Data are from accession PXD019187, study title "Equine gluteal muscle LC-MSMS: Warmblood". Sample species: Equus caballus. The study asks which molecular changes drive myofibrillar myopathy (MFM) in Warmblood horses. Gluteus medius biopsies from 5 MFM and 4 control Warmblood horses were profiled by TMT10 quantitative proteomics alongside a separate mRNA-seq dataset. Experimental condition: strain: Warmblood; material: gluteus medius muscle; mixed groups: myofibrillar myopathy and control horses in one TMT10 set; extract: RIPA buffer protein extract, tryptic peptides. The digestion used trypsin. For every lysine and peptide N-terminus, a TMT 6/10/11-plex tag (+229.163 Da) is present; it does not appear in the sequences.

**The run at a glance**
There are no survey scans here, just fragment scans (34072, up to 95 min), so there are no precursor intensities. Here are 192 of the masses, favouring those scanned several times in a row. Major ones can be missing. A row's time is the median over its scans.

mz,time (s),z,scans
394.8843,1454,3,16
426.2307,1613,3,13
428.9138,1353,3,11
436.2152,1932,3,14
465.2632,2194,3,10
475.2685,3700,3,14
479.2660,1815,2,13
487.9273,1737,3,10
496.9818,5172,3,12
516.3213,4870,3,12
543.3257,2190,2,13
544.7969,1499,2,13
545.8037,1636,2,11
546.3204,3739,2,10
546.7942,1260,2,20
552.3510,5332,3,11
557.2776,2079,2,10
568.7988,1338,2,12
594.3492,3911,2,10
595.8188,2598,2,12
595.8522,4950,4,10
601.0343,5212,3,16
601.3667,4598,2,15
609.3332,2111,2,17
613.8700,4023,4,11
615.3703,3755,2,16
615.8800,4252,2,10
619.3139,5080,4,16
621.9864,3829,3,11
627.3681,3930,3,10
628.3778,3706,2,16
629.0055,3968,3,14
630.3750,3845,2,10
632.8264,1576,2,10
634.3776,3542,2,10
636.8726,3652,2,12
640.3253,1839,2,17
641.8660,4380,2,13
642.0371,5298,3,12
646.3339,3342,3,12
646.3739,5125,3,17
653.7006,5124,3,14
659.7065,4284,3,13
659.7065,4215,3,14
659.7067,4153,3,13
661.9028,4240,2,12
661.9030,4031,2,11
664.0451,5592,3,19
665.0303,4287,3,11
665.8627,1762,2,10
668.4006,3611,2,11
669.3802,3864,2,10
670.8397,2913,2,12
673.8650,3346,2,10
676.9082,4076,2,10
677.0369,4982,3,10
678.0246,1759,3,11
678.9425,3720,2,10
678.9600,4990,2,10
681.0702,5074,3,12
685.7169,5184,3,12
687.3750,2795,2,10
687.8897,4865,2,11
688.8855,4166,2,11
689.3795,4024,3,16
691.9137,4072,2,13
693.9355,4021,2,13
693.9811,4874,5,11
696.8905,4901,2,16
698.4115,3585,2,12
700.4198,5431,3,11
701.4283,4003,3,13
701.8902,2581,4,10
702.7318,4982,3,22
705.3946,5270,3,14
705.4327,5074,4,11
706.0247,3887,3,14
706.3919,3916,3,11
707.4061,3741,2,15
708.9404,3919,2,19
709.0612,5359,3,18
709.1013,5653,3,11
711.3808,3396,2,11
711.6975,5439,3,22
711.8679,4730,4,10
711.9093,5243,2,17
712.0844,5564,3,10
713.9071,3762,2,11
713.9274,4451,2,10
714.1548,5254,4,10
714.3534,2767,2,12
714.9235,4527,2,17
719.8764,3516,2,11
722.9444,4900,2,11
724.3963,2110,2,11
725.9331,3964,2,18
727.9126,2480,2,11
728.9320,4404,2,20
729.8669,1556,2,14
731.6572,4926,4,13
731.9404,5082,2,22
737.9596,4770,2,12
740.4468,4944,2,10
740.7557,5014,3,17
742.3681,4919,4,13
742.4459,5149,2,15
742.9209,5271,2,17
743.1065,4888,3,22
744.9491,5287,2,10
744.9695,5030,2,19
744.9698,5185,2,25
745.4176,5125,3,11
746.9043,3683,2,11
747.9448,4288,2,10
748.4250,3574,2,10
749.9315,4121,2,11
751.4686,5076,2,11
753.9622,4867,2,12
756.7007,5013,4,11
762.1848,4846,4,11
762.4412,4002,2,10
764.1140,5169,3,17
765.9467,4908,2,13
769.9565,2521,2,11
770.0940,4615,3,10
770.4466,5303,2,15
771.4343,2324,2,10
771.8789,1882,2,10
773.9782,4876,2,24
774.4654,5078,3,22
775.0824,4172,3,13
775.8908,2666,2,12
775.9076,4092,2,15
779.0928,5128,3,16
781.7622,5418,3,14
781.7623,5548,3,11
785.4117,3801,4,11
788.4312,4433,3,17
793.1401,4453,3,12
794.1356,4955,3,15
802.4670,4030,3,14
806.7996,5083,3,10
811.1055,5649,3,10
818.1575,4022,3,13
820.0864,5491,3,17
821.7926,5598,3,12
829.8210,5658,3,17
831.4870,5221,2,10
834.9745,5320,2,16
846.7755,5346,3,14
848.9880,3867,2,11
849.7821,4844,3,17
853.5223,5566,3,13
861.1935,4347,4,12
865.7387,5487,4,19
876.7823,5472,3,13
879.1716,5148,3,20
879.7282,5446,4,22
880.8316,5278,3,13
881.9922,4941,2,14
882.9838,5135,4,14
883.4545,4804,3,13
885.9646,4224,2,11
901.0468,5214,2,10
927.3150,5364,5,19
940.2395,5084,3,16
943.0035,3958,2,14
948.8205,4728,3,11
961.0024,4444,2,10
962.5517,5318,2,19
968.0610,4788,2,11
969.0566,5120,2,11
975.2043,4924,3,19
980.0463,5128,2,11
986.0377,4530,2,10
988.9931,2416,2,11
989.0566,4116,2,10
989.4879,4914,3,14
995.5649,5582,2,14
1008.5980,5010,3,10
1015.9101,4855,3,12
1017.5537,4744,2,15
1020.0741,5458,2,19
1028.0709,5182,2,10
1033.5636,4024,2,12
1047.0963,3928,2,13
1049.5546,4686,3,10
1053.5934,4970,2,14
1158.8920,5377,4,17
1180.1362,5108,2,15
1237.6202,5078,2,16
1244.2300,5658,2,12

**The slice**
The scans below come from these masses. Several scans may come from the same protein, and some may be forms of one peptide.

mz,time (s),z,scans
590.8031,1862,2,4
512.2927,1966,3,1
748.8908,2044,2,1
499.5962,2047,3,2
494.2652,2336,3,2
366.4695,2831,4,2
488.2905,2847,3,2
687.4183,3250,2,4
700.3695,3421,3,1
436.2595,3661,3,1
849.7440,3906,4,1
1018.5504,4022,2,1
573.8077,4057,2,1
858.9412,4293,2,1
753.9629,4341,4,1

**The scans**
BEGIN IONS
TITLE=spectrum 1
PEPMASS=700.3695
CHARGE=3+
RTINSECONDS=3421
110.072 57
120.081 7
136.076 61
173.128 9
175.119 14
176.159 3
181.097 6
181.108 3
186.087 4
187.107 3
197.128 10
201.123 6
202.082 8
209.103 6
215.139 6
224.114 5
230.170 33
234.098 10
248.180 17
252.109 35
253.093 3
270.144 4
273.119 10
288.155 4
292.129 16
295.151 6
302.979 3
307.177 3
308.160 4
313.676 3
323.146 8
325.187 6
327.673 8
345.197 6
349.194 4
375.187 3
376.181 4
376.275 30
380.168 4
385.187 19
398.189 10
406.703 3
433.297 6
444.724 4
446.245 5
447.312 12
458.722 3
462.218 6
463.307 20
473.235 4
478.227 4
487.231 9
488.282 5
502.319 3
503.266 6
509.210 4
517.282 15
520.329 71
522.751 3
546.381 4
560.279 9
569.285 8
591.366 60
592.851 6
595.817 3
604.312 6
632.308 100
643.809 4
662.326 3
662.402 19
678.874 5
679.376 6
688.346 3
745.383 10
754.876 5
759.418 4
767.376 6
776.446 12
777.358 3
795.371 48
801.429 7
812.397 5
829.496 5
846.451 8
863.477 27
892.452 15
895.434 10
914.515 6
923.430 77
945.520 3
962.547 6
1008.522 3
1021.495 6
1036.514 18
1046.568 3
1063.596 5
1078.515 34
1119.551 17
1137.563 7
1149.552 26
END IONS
Identified fragments:
| m/z | ion |
|---|---|
| 376.275 | y1 +K |
| 463.307 | y2 +S |
| 520.329 | y3 +G |
| 591.366 | y4 +A |
| 662.402 | y5 +A |
| 776.446 | y6 +N |
| 863.477 | y7 +S |
| 962.547 | y8 +V |
| 1063.596 | y9 +T |
| 345.197 | b1 +D |
| 446.245 | b2 +T |
| 503.266 | b3 +G |
| 632.308 | b4 +E |
| 795.371 | b5 +Y |
| 923.430 | b6 +Q |
| 1036.514 | b7 +I |
| 1137.563 | b8 +T |
| 502.319 | y3-H2O |
| 759.418 | y6-NH3 |
| 846.451 | y7-NH3 |
| 945.520 | y8-NH3 |
| 1046.568 | y9-NH3 |
| 777.358 | b5-H2O |
| 1119.551 | b8-H2O |
| 604.312 | a4 |
| 767.376 | a5 |
| 895.434 | a6 |
| 1008.522 | a7 |
| 173.128 | internal TV-CO |
| 186.087 | internal NA |
| 187.107 | internal VS |
| 197.128 | internal IT-H2O |
| 201.123 | internal TV |
| 202.082 | internal SN |
| 215.139 | internal IT |
| 270.144 | internal TVS-H2O |
| 273.119 | internal SNA |
| 288.155 | internal TVS |
| 292.129 | internal YQ |
| 136.076 | imm. Y |
| 230.170 | tag ion |
Hits:
1) DTGEYQITVSNAAGSK 0.99
Source protein: Titin (TTN, A0A9L0SSX3)

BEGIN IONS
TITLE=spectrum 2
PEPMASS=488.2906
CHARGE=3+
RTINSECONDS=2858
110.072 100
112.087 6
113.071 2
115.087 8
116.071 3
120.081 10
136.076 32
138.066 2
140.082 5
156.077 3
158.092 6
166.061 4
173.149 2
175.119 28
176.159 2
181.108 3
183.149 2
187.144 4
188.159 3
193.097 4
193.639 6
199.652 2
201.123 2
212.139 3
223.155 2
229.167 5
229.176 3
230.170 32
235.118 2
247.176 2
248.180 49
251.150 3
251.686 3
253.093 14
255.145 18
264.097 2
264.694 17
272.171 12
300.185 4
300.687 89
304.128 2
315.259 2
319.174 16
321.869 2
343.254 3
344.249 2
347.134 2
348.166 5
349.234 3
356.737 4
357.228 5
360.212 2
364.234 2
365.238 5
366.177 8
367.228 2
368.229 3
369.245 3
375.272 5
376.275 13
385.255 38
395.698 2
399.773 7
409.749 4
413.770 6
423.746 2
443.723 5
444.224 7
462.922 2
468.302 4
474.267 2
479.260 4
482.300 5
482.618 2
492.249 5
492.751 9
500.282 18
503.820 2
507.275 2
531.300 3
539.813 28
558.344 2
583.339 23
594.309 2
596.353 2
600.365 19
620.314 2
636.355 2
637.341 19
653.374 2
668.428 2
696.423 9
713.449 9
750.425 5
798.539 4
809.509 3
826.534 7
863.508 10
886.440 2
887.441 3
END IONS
Identified fragments:
| m/z | ion |
|---|---|
| 175.119 | y1 +R |
| 272.171 | y2 +P |
| 385.255 | y3 +L |
| 500.282 | y4 +D |
| 637.341 | y5 +H |
| 319.174 | y5++ |
| 750.425 | y6 +I |
| 863.508 | y7 +I |
| 193.639 | b1++ +R |
| 600.365 | b3 +VD |
| 300.687 | b3++ |
| 713.449 | b4 +I |
| 357.228 | b4++ |
| 826.534 | b5 +I |
| 413.770 | b5++ |
| 482.300 | b6++ +H |
| 539.813 | b7++ +D |
| 596.353 | b8++ +L |
| 158.092 | y1-NH3 |
| 255.145 | y2-NH3 |
| 368.229 | y3-NH3 |
| 620.314 | y5-NH3 |
| 423.746 | y7-NH3++ |
| 583.339 | b3-NH3 |
| 696.423 | b4-NH3 |
| 809.509 | b5-NH3 |
| 531.300 | b7-NH3++ |
| 798.539 | a5 |
| 482.618 | parent-NH3+++ |
| 223.155 | internal IH-CO |
| 251.150 | internal IH |
| 253.093 | internal HD |
| 364.234 | internal IIH |
| 366.177 | internal IHD |
| 479.260 | internal DIIH |
| 110.072 | imm. H |
| 112.087 | imm. R-NH3 |
| 230.170 | tag ion |
Hits:
1) RVDIIHDLPR 0.99
Source protein: Titin (TTN, A0A9L0SSX3)

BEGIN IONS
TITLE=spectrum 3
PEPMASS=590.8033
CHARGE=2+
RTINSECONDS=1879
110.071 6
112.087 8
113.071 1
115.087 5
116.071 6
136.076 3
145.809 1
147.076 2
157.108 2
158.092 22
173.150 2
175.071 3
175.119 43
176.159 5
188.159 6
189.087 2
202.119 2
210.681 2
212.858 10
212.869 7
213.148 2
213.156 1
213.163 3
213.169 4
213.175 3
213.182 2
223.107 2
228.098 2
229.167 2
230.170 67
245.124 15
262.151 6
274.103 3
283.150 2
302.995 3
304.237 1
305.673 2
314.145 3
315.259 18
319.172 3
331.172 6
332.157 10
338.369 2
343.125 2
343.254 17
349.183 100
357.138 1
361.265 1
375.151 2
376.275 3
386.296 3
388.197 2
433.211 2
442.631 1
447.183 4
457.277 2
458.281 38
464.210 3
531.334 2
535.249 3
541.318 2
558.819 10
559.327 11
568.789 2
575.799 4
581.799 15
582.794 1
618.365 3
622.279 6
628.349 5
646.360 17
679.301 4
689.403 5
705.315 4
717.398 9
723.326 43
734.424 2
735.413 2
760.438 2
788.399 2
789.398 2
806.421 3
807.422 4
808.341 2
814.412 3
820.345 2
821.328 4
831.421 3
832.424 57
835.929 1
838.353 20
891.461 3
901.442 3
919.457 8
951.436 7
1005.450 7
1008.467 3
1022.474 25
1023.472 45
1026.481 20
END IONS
Identified fragments:
| m/z | ion |
|---|---|
| 175.119 | y1 +R |
| 262.151 | y2 +S |
| 349.183 | y3 +S |
| 464.210 | y4 +D |
| 535.249 | y5 +A |
| 622.279 | y6 +S |
| 723.326 | y7 +T |
| 838.353 | y8 +D |
| 343.254 | b1 +I |
| 458.281 | b2 +D |
| 559.327 | b3 +T |
| 646.360 | b4 +S |
| 717.398 | b5 +A |
| 832.424 | b6 +D |
| 919.457 | b7 +S |
| 157.108 | y1-H2O |
| 158.092 | y1-NH3 |
| 245.124 | y2-NH3 |
| 331.172 | y3-H2O |
| 332.157 | y3-NH3 |
| 447.183 | y4-NH3 |
| 705.315 | y7-H2O |
| 820.345 | y8-H2O |
| 821.328 | y8-NH3 |
| 541.318 | b3-H2O |
| 628.349 | b4-H2O |
| 814.412 | b6-H2O |
| 901.442 | b7-H2O |
| 315.259 | a1 |
| 531.334 | a3 |
| 618.365 | a4 |
| 689.403 | a5 |
| 891.461 | a7 |
| 581.799 | parent-H2O++ |
| 147.076 | internal SS-CO |
| 175.071 | internal SS |
| 189.087 | internal TS |
| 274.103 | internal SAD |
| 375.151 | internal DTSA |
| 112.087 | imm. R-NH3 |
| 230.170 | tag ion |
Hits:
1) IDTSADSSR 0.99
Source protein: Titin (TTN, A0A9L0SSX3)

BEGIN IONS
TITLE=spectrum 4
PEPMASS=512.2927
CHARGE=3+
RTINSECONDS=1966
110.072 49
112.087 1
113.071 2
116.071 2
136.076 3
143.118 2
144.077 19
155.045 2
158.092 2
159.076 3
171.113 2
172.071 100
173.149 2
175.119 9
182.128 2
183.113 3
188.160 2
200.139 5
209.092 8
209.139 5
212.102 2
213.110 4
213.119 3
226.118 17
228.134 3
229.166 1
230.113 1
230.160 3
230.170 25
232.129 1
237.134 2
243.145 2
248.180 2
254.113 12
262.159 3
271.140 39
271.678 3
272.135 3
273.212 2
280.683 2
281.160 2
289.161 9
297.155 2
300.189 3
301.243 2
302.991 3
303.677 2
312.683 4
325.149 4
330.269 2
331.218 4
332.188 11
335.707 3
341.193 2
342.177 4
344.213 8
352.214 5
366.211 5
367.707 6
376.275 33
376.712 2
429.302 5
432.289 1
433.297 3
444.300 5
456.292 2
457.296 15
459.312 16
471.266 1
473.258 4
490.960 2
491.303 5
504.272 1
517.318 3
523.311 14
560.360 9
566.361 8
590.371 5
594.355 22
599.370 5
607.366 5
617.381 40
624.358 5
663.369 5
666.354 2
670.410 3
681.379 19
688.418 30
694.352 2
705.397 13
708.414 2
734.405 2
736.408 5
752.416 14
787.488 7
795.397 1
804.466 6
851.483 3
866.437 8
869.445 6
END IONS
Identified fragments:
| m/z | ion |
|---|---|
| 376.275 | y1 +K |
| 491.303 | y2 +D |
| 590.371 | y3 +V |
| 705.397 | y4 +D |
| 804.466 | y5 +V |
| 471.266 | y6++ +H |
| 344.213 | b1 +N |
| 457.296 | b2 +L |
| 594.355 | b3 +H |
| 366.211 | b4++ +H |
| 473.258 | b6++ +VD |
| 429.302 | a2 |
| 566.361 | a3 |
| 110.072 | imm. H |
| 230.170 | tag ion |
Hits:
1) NLHHVDVDK 0.99
Source protein: Titin (TTN, A0A9L0SSX3)

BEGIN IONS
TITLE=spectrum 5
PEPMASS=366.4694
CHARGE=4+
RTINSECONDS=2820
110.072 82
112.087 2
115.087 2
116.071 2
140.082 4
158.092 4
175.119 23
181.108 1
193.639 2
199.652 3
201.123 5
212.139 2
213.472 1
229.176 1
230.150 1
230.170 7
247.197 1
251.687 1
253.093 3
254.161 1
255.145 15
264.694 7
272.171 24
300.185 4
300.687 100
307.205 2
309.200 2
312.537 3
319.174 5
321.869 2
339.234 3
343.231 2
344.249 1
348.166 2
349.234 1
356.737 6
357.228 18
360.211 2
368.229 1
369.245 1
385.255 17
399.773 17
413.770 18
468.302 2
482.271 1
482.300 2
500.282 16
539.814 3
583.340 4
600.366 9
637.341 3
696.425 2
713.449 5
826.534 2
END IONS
The same neutral mass as scan 2, in a different charge state. Shared peaks include that scan's b6++, b7++, y1, y2, y3, y4, y5 and y5++.
Identified fragments:
| m/z | ion |
|---|---|
| 175.119 | y1 +R |
| 272.171 | y2 +P |
| 385.255 | y3 +L |
| 500.282 | y4 +D |
| 637.341 | y5 +H |
| 319.174 | y5++ |
| 193.639 | b1++ +R |
| 600.366 | b3 +VD |
| 300.687 | b3++ |
| 713.449 | b4 +I |
| 357.228 | b4++ |
| 826.534 | b5 +I |
| 413.770 | b5++ |
| 482.300 | b6++ +H |
| 321.869 | b6+++ |
| 539.814 | b7++ +D |
| 360.211 | b7+++ |
| 158.092 | y1-NH3 |
| 254.161 | y2-H2O |
| 255.145 | y2-NH3 |
| 368.229 | y3-NH3 |
| 482.271 | y4-H2O |
| 583.340 | b3-NH3 |
| 696.425 | b4-NH3 |
| 253.093 | internal HD |
| 110.072 | imm. H |
| 112.087 | imm. R-NH3 |
| 230.170 | tag ion |
Hits:
1) RVDIIHDLPR 0.99
Source protein: Titin (TTN, A0A9L0SSX3)

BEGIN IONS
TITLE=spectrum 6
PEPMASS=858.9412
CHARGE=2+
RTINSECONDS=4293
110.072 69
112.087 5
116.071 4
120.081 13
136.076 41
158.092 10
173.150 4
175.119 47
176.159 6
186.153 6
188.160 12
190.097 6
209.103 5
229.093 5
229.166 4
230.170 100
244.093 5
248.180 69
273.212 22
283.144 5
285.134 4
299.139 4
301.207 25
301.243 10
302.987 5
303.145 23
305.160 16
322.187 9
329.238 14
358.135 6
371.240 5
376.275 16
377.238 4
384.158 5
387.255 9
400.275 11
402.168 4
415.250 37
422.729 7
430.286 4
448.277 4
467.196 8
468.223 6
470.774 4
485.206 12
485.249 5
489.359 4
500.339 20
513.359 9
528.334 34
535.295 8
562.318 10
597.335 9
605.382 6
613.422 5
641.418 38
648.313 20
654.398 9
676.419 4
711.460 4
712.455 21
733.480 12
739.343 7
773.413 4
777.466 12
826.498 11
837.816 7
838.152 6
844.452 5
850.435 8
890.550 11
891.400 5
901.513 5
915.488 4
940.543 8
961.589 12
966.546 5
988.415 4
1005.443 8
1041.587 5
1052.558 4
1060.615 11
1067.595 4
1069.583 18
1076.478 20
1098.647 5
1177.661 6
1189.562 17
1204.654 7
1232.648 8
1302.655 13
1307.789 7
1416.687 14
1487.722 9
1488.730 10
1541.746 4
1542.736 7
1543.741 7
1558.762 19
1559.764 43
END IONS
Identified fragments:
| m/z | ion |
|---|---|
| 175.119 | y1 +R |
| 322.187 | y2 +F |
| 485.249 | y3 +Y |
| 648.313 | y4 +Y |
| 891.400 | y6 +NE |
| 1005.443 | y7 +N |
| 1076.478 | y8 +A |
| 1189.562 | y9 +L |
| 1302.655 | y10 +L |
| 1416.687 | y11 +N |
| 301.207 | b1 +A |
| 415.250 | b2 +N |
| 528.334 | b3 +L |
| 641.418 | b4 +L |
| 712.455 | b5 +A |
| 826.498 | b6 +N |
| 940.543 | b7 +N |
| 1069.583 | b8 +E |
| 1232.648 | b9 +Y |
| 158.092 | y1-NH3 |
| 305.160 | y2-NH3 |
| 468.223 | y3-NH3 |
| 988.415 | y7-NH3 |
| 1052.558 | b8-NH3 |
| 273.212 | a1 |
| 387.255 | a2 |
| 500.339 | a3 |
| 613.422 | a4 |
| 1041.587 | a8 |
| 1204.654 | a9 |
| 850.435 | parent-NH3++ |
| 229.093 | internal NN |
| 244.093 | internal NE |
| 358.135 | internal NNE |
| 112.087 | imm. R-NH3 |
| 120.081 | imm. F |
| 136.076 | imm. Y |
| 230.170 | tag ion |
Hits:
1) ANLLANNEYYFR 0.99
Source protein: Titin (TTN, A0A9L0SSX3)

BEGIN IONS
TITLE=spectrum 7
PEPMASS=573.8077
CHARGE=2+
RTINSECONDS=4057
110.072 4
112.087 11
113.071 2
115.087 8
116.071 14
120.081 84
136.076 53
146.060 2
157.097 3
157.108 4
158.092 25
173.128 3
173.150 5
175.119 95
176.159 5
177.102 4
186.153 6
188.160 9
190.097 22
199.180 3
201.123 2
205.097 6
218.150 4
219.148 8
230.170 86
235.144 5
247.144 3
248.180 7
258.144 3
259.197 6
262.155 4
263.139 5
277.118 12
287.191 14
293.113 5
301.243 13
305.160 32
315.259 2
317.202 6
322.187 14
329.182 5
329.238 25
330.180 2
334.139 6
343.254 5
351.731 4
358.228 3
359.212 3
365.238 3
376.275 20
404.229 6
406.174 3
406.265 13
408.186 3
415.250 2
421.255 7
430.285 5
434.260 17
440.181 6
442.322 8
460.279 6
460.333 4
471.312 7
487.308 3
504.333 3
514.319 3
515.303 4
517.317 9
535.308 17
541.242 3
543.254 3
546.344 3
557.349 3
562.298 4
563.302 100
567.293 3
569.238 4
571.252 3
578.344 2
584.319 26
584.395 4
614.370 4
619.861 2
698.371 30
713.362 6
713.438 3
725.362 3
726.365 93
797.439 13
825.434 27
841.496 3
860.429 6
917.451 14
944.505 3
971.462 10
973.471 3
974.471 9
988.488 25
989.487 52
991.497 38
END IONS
Identified fragments:
| m/z | ion |
|---|---|
| 175.119 | y1 +R |
| 322.187 | y2 +F |
| 421.255 | y3 +V |
| 584.319 | y4 +Y |
| 713.362 | y5 +E |
| 860.429 | y6 +F |
| 287.191 | b1 +G |
| 434.260 | b2 +F |
| 563.302 | b3 +E |
| 726.365 | b4 +Y |
| 825.434 | b5 +V |
| 157.108 | y1-H2O |
| 158.092 | y1-NH3 |
| 305.160 | y2-NH3 |
| 404.229 | y3-NH3 |
| 567.293 | y4-NH3 |
| 259.197 | a1 |
| 406.265 | a2 |
| 535.308 | a3 |
| 698.371 | a4 |
| 797.439 | a5 |
| 219.148 | internal VF-CO |
| 235.144 | internal YV-CO |
| 247.144 | internal VF |
| 263.139 | internal YV |
| 277.118 | internal FE |
| 293.113 | internal EY |
| 440.181 | internal FEY |
| 112.087 | imm. R-NH3 |
| 120.081 | imm. F |
| 136.076 | imm. Y |
| 230.170 | tag ion |
Hits:
1) GFEYVFR 0.99
Source protein: Titin (TTN, A0A9L0SSX3)

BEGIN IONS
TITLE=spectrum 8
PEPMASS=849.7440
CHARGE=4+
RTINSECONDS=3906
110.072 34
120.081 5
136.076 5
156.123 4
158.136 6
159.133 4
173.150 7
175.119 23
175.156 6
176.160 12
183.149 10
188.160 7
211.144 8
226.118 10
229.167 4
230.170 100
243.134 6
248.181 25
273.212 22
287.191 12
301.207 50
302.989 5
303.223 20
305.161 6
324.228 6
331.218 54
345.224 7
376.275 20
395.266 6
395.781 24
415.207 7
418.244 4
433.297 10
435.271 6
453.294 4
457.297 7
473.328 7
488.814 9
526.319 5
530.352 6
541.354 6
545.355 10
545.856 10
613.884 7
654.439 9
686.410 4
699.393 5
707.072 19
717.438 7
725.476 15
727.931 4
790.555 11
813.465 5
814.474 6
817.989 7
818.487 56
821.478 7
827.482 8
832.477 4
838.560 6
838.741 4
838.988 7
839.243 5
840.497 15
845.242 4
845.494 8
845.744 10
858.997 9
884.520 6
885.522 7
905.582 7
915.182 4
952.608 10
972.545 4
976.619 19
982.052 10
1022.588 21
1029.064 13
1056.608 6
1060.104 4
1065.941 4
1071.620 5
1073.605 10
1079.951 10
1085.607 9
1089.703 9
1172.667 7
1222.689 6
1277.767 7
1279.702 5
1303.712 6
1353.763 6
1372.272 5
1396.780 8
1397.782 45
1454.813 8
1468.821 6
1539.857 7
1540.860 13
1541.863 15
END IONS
Identified fragments:
| m/z | ion |
|---|---|
| 376.275 | y1 +K |
| 433.297 | y2 +G |
| 790.555 | y3 +K |
| 395.781 | y3++ |
| 905.582 | y4 +D |
| 453.294 | y4++ |
| 976.619 | y5 +A |
| 488.814 | y5++ |
| 1089.703 | y6 +I |
| 545.355 | y6++ |
| 613.884 | y7++ +H |
| 840.497 | y11++ |
| 982.052 | y14++ +PGE |
| 1060.104 | y15++ +R |
| 707.072 | y15+++ |
| 1222.689 | y18++ +PID |
| 1279.702 | y19++ +N |
| 1022.588 | y24+++ |
| 331.218 | b1 +T |
| 541.354 | b3 +PI |
| 654.439 | b4 +L |
| 725.476 | b5 +A |
| 838.560 | b6 +I |
| 952.608 | b7 +N |
| 1277.767 | b10 +PID |
| 717.438 | b11++ +R |
| 858.997 | b14++ +PGE |
| 1029.064 | b17++ +PEN |
| 1085.607 | b18++ +L |
| 1303.712 | b22++ |
| 303.223 | a1 |
| 845.242 | parent-H2O++++ |
| 845.494 | parent-NH3++++ |
| 324.228 | internal PIL |
| 395.266 | internal PILA |
| 435.271 | internal LHIA |
| 110.072 | imm. H |
| 230.170 | tag ion |
| 545.856 | y6++ isotope |
| 845.744 | parent-NH3++++ isotope |
Hits:
1) TPILAINPIDRPGEPENLHIADKGK 0.99
Source protein: Titin (TTN, A0A9L0SSX3)
Further peaks fit a co-eluting peptide: APQVSTPTLVEIGR [z=2] - y1 175.119, y3 345.224, b3 526.319, b6 813.465, y8 884.520, y13 1396.780

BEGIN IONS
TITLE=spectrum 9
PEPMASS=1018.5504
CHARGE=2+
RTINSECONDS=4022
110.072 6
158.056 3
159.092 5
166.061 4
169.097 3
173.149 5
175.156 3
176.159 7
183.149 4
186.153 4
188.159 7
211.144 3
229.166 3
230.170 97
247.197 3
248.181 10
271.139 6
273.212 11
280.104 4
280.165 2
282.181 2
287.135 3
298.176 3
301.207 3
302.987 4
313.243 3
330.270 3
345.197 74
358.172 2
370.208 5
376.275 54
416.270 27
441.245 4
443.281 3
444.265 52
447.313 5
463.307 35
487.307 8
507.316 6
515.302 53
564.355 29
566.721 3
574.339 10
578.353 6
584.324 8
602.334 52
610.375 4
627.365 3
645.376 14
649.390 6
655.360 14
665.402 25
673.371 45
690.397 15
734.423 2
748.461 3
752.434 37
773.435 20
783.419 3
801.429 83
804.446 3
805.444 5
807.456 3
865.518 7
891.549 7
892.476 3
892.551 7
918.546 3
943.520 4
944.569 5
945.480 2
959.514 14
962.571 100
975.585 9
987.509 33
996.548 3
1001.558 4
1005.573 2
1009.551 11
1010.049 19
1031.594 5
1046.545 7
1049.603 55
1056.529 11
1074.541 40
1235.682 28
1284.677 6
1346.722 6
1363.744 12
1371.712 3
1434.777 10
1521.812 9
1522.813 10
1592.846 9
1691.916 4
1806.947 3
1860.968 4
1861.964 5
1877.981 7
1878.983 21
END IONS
Identified fragments:
| m/z | ion |
|---|---|
| 376.275 | y1 +K |
| 463.307 | y2 +S |
| 564.355 | y3 +T |
| 665.402 | y4 +T |
| 752.434 | y5 +S |
| 865.518 | y6 +L |
| 962.571 | y7 +P |
| 1049.603 | y8 +S |
| 1235.682 | y9 +W |
| 1363.744 | y10 +Q |
| 1434.777 | y11 +A |
| 1521.812 | y12 +S |
| 1592.846 | y13 +A |
| 1691.916 | y14 +V |
| 345.197 | b1 +D |
| 444.265 | b2 +V |
| 515.302 | b3 +A |
| 602.334 | b4 +S |
| 673.371 | b5 +A |
| 801.429 | b6 +Q |
| 987.509 | b7 +W |
| 1074.541 | b8 +S |
| 1284.677 | b10 +PL |
| 1371.712 | b11 +S |
| 734.423 | y5-H2O |
| 944.569 | y7-H2O |
| 1031.594 | y8-H2O |
| 1346.722 | y10-NH3 |
| 584.324 | b4-H2O |
| 655.360 | b5-H2O |
| 783.419 | b6-H2O |
| 1056.529 | b8-H2O |
| 416.270 | a2 |
| 487.307 | a3 |
| 574.339 | a4 |
| 645.376 | a5 |
| 773.435 | a6 |
| 959.514 | a7 |
| 1046.545 | a8 |
| 1009.551 | parent-H2O++ |
| 1010.049 | parent-NH3++ |
| 183.149 | internal PL-CO |
| 211.144 | internal PL |
| 280.165 | internal SPL-H2O |
| 287.135 | internal SAQ |
| 298.176 | internal SPL |
| 358.172 | internal ASAQ |
| 159.092 | imm. W |
| 230.170 | tag ion |
| 1522.813 | y12 isotope |
Hits:
1) DVASAQWSPLSTTSK 0.99
Source protein: Titin (TTN, A0A9L0SSX3)

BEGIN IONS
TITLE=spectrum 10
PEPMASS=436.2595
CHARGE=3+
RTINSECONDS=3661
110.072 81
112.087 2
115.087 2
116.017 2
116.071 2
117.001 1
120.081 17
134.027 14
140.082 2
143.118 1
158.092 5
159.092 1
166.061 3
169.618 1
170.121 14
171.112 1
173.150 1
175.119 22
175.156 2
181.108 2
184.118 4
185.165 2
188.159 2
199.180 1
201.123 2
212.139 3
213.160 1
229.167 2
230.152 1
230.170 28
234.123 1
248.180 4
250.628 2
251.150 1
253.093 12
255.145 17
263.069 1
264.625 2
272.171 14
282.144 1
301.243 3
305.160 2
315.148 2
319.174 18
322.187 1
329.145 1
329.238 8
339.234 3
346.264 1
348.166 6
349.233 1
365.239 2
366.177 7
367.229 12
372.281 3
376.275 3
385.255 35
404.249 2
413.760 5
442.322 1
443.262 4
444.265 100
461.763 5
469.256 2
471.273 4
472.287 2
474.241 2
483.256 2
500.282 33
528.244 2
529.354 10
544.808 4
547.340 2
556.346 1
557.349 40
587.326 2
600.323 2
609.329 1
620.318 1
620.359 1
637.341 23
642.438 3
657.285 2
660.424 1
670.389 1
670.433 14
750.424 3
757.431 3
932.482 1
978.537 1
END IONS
Compared with scan 5, the neutral mass is about 156.09 Da lighter. The peaks in common include scan 5's y1, y2, y3, y4, y5 and y5++. Shifted by that mass, divided by the ion's charge: that scan's b3 to 444.265 (b2 here), b4 to 557.349 (b3 here), b5 to 670.433 (b4 here), b6++ to 404.249 (b5++ here), b7++ to 461.763 (b6++ here).
Identified fragments:
| m/z | ion |
|---|---|
| 175.119 | y1 +R |
| 272.171 | y2 +P |
| 385.255 | y3 +L |
| 500.282 | y4 +D |
| 637.341 | y5 +H |
| 319.174 | y5++ |
| 750.424 | y6 +I |
| 978.537 | y8 +DI |
| 329.238 | b1 +V |
| 444.265 | b2 +D |
| 557.349 | b3 +I |
| 670.433 | b4 +I |
| 404.249 | b5++ +H |
| 461.763 | b6++ +D |
| 158.092 | y1-NH3 |
| 255.145 | y2-NH3 |
| 483.256 | y4-NH3 |
| 620.318 | y5-NH3 |
| 301.243 | a1 |
| 529.354 | a3 |
| 642.438 | a4 |
| 251.150 | internal IH |
| 253.093 | internal HD |
| 366.177 | internal IHD |
| 110.072 | imm. H |
| 112.087 | imm. R-NH3 |
| 230.170 | tag ion |
Hits:
1) VDIIHDLPR 0.99
Source protein: Titin (TTN, A0A9L0SSX3)

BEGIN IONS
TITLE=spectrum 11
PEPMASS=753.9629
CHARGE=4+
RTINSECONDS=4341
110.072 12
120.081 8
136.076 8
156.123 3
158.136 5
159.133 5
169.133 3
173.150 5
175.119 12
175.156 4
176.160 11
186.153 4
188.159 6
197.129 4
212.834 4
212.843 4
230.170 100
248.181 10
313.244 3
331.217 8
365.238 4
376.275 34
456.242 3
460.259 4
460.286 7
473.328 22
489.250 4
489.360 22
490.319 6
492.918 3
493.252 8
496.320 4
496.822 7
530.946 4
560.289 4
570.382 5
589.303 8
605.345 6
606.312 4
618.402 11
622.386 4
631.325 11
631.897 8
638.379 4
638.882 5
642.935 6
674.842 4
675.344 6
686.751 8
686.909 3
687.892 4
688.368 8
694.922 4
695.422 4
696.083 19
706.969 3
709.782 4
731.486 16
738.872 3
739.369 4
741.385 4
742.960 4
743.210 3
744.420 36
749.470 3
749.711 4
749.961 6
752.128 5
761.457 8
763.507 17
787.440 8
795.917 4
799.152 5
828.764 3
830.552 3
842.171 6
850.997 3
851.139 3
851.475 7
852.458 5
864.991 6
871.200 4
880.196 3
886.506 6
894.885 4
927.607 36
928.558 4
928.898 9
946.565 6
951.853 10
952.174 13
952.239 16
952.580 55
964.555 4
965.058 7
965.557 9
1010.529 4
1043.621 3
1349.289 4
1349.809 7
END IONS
Identified fragments:
| m/z | ion |
|---|---|
| 376.275 | y1 +K |
| 489.360 | y2 +L |
| 618.402 | y3 +E |
| 731.486 | y4 +L |
| 830.552 | y5 +V |
| 927.607 | y6 +P |
| 642.935 | y7++ +K |
| 706.969 | y8++ +Q |
| 763.507 | y9++ +L |
| 709.782 | y12+++ +KED |
| 894.885 | y17+++ |
| 331.217 | b1 +T |
| 460.259 | b2 +E |
| 589.303 | b3 +E |
| 688.368 | b4 +V |
| 787.440 | b5 +V |
| 886.506 | b6 +V |
| 622.386 | b7++ +K |
| 686.909 | b8++ +E |
| 744.420 | b9++ +D |
| 864.991 | b11++ +LQ |
| 1043.621 | b12++ +K |
| 696.083 | b12+++ |
| 761.457 | b14+++ +PV |
| 799.152 | b15+++ +L |
| 842.171 | b16+++ +E |
| 749.711 | parent-NH3++++ |
| 230.170 | tag ion |
| 749.961 | parent-NH3++++ isotope |
Hits:
1) TEEVVVKEDLQKPVLELK 0.99
Source protein: Titin (TTN, A0A9L0SSX3)

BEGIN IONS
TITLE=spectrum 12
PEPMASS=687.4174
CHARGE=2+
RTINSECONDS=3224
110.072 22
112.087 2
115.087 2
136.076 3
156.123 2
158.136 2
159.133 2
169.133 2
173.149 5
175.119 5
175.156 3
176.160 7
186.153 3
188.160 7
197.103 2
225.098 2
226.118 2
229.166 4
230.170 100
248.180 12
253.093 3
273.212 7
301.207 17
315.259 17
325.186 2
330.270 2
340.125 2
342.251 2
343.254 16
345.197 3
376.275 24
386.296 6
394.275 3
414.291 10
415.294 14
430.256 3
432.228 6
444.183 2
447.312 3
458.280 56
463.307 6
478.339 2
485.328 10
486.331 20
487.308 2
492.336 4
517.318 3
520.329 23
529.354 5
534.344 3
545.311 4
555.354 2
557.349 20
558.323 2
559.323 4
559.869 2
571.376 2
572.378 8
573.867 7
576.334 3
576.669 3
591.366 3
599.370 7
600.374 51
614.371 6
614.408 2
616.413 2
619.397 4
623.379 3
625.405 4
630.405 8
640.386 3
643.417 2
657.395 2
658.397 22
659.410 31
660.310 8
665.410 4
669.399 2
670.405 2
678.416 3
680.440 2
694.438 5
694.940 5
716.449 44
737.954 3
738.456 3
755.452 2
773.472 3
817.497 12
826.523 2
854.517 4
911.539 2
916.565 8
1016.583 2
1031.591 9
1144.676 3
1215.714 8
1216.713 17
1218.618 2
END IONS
Identified fragments:
| m/z | ion |
|---|---|
| 376.275 | y1 +K |
| 463.307 | y2 +S |
| 520.329 | y3 +G |
| 619.397 | y4 +V |
| 716.449 | y5 +P |
| 817.497 | y6 +T |
| 916.565 | y7 +V |
| 1031.591 | y8 +D |
| 343.254 | b1 +I |
| 458.280 | b2 +D |
| 557.349 | b3 +V |
| 658.397 | b4 +T |
| 755.452 | b5 +P |
| 854.517 | b6 +V |
| 911.539 | b7 +G |
| 640.386 | b4-H2O |
| 315.259 | a1 |
| 529.354 | a3 |
| 630.405 | a4 |
| 826.523 | a6 |
| 678.416 | parent-H2O++ |
| 230.170 | tag ion |
Hits:
1) IDVTPVGSK 0.99
Source protein: Titin (TTN, A0A9L0SSX3)

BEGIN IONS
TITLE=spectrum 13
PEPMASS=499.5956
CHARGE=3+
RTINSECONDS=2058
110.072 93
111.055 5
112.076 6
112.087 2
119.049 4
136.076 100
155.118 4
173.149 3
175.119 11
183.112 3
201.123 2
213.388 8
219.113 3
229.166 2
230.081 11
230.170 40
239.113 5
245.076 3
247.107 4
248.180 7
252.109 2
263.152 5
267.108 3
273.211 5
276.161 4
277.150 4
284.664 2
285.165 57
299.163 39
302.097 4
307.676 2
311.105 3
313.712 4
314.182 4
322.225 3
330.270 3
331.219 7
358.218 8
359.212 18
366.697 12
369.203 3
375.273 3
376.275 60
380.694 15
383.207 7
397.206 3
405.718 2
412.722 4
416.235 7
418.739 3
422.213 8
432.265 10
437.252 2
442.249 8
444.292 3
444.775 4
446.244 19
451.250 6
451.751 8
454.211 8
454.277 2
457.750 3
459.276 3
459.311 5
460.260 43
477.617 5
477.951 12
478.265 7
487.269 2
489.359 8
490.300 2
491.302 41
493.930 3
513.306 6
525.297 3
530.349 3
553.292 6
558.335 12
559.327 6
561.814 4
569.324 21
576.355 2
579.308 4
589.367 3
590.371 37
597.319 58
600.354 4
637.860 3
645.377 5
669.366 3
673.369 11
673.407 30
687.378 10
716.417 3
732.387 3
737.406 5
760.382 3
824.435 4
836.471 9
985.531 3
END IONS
Identified fragments:
| m/z | ion |
|---|---|
| 376.275 | y1 +K |
| 491.302 | y2 +D |
| 590.371 | y3 +V |
| 737.406 | y4 +M[+15.9949] |
| 369.203 | y4++ |
| 359.212 | b1 +E |
| 460.260 | b2 +T |
| 597.319 | b3 +H |
| 299.163 | b3++ |
| 760.382 | b4 +Y |
| 380.694 | b4++ |
| 454.211 | b5++ +M[+15.9949] |
| 673.407 | y4-CH4SO |
| 836.471 | y5-CH4SO |
| 442.249 | b2-H2O |
| 579.308 | b3-H2O |
| 331.219 | a1 |
| 432.265 | a2 |
| 569.324 | a3 |
| 732.387 | a4 |
| 478.265 | parent-CH4SO+++ |
| 239.113 | internal TH |
| 311.105 | internal YM[+15.9949] |
| 110.072 | imm. H |
| 136.076 | imm. Y |
| 230.170 | tag ion |
Hits:
1) ETHYM[+15.9949]VDK 0.99
Source protein: Titin (TTN, A0A9L0SSX3)

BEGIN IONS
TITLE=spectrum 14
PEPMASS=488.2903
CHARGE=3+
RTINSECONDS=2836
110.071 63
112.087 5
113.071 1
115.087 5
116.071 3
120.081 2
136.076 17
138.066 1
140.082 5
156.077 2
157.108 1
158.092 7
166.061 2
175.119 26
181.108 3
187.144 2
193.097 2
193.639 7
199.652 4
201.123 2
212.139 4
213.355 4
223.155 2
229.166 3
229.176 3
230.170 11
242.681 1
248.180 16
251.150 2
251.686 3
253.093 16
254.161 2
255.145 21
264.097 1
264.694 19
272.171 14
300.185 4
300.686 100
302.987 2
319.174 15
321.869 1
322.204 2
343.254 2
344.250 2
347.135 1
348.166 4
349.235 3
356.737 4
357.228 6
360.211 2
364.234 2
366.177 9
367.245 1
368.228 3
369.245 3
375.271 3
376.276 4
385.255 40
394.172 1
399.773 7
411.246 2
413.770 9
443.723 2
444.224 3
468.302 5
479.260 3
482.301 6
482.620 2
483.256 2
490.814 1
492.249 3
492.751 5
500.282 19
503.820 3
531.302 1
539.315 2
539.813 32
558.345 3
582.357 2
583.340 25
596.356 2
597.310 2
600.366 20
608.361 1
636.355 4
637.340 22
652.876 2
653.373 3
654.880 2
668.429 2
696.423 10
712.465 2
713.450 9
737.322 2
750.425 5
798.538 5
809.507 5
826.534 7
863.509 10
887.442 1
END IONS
Same neutral mass as scan 5, at another charge and at about the same time. Recurring here: scan 5's b6++, b7++, y1, y2, y3, y4, y5 and y5++.
Identified fragments:
| m/z | ion |
|---|---|
| 175.119 | y1 +R |
| 272.171 | y2 +P |
| 385.255 | y3 +L |
| 500.282 | y4 +D |
| 637.340 | y5 +H |
| 319.174 | y5++ |
| 750.425 | y6 +I |
| 863.509 | y7 +I |
| 193.639 | b1++ +R |
| 600.366 | b3 +VD |
| 300.686 | b3++ |
| 713.450 | b4 +I |
| 357.228 | b4++ |
| 826.534 | b5 +I |
| 413.770 | b5++ |
| 482.301 | b6++ +H |
| 539.813 | b7++ +D |
| 596.356 | b8++ +L |
| 157.108 | y1-H2O |
| 158.092 | y1-NH3 |
| 254.161 | y2-H2O |
| 255.145 | y2-NH3 |
| 367.245 | y3-H2O |
| 368.228 | y3-NH3 |
| 483.256 | y4-NH3 |
| 582.357 | b3-H2O |
| 583.340 | b3-NH3 |
| 696.423 | b4-NH3 |
| 809.507 | b5-NH3 |
| 531.302 | b7-NH3++ |
| 798.538 | a5 |
| 482.620 | parent-NH3+++ |
| 223.155 | internal IH-CO |
| 251.150 | internal IH |
| 253.093 | internal HD |
| 364.234 | internal IIH |
| 366.177 | internal IHD |
| 479.260 | internal DIIH |
| 110.071 | imm. H |
| 112.087 | imm. R-NH3 |
| 230.170 | tag ion |
Hits:
1) RVDIIHDLPR 0.99
Source protein: Titin (TTN, A0A9L0SSX3)

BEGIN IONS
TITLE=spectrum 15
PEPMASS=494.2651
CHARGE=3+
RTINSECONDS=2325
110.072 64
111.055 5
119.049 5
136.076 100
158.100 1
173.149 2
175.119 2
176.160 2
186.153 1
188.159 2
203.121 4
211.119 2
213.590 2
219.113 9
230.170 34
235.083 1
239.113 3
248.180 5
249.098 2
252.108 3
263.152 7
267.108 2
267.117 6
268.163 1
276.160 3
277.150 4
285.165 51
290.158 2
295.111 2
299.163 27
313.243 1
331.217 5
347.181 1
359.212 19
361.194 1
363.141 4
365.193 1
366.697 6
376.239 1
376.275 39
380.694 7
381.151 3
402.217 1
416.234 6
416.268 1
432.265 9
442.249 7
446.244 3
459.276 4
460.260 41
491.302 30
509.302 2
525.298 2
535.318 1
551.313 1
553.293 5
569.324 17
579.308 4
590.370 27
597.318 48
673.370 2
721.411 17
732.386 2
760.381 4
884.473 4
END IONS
Compared with scan 13, the neutral mass is about 15.99 Da lighter. Shared peaks include that scan's b2, b3, b3++, b4, b4++, y1, y2 and y3. Shifted by that mass: that scan's y4 to 721.411.
Identified fragments:
| m/z | ion |
|---|---|
| 376.275 | y1 +K |
| 491.302 | y2 +D |
| 590.370 | y3 +V |
| 721.411 | y4 +M |
| 884.473 | y5 +Y |
| 359.212 | b1 +E |
| 460.260 | b2 +T |
| 597.318 | b3 +H |
| 299.163 | b3++ |
| 760.381 | b4 +Y |
| 380.694 | b4++ |
| 442.249 | b2-H2O |
| 579.308 | b3-H2O |
| 290.158 | b3-H2O++ |
| 331.217 | a1 |
| 432.265 | a2 |
| 569.324 | a3 |
| 732.386 | a4 |
| 211.119 | internal TH-CO |
| 239.113 | internal TH |
| 267.117 | internal YM-CO |
| 295.111 | internal YM |
| 110.072 | imm. H |
| 136.076 | imm. Y |
| 230.170 | tag ion |
Hits:
1) ETHYMVDK 0.99
Source protein: Titin (TTN, A0A9L0SSX3)

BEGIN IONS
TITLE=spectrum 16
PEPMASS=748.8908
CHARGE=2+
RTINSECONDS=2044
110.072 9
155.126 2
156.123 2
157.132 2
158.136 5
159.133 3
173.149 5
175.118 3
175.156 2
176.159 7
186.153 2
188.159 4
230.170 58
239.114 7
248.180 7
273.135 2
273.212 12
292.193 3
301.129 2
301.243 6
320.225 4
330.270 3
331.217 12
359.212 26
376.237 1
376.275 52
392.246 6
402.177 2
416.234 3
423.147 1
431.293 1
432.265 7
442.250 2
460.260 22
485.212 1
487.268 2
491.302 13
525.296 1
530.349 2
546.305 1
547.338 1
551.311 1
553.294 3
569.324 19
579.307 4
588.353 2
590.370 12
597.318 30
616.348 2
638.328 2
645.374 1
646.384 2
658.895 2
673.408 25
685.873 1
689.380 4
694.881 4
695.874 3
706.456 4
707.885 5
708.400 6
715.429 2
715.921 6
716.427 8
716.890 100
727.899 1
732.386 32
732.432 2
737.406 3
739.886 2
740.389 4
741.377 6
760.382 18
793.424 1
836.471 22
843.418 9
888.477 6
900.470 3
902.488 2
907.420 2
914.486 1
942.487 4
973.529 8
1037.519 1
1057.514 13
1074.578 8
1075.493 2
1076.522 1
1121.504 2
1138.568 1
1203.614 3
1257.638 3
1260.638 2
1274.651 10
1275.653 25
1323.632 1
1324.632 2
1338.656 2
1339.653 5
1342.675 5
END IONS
The same neutral mass as scan 13, at another charge and at about the same time. Shared peaks include scan 13's b1, b2, b3, b4, y1, y2, y3 and y4.
Identified fragments:
| m/z | ion |
|---|---|
| 376.275 | y1 +K |
| 491.302 | y2 +D |
| 590.370 | y3 +V |
| 737.406 | y4 +M[+15.9949] |
| 900.470 | y5 +Y |
| 1037.519 | y6 +H |
| 1138.568 | y7 +T |
| 359.212 | b1 +E |
| 460.260 | b2 +T |
| 597.318 | b3 +H |
| 760.382 | b4 +Y |
| 907.420 | b5 +M[+15.9949] |
| 1121.504 | b7 +VD |
| 673.408 | y4-CH4SO |
| 836.471 | y5-CH4SO |
| 973.529 | y6-CH4SO |
| 1074.578 | y7-CH4SO |
| 442.250 | b2-H2O |
| 579.307 | b3-H2O |
| 843.418 | b5-CH4SO |
| 942.487 | b6-CH4SO |
| 1057.514 | b7-CH4SO |
| 331.217 | a1 |
| 432.265 | a2 |
| 569.324 | a3 |
| 732.386 | a4 |
| 716.890 | parent-CH4SO++ |
| 739.886 | parent-H2O++ |
| 402.177 | internal THY |
| 110.072 | imm. H |
| 230.170 | tag ion |
Hits:
1) ETHYM[+15.9949]VDK 0.99
Source protein: Titin (TTN, A0A9L0SSX3)

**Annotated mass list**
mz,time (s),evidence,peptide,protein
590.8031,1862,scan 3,IDTSADSSR,TTN
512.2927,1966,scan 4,NLHHVDVDK,TTN
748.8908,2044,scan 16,ETHYM[+15.9949]VDK,TTN
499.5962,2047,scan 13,ETHYM[+15.9949]VDK,TTN
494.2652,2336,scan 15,ETHYMVDK,TTN
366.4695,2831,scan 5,RVDIIHDLPR,TTN
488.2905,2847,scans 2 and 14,RVDIIHDLPR,TTN
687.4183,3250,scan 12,IDVTPVGSK,TTN
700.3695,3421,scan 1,DTGEYQITVSNAAGSK,TTN
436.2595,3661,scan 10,VDIIHDLPR,TTN
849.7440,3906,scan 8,TPILAINPIDRPGEPENLHIADKGK,TTN
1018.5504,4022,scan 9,DVASAQWSPLSTTSK,TTN
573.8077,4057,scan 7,GFEYVFR,TTN
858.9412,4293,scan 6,ANLLANNEYYFR,TTN
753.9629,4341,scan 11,TEEVVVKEDLQKPVLELK,TTN

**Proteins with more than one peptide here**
- Scans 1, 2, 3, 4, 5, 6, 7, 8, 9, 10, 11, 12, 13, 14, 15 and 16: 12 peptides of Titin (TTN, A0A9L0SSX3). These scans cover residues 17197-17205, 17282-17296, 17347-17355, 17509-17524, 17603-17609, 17886-17895, 17994-18005, 18022-18046, 18089-18096, 18121-18138 and 18184-18192 of its 33401 residues.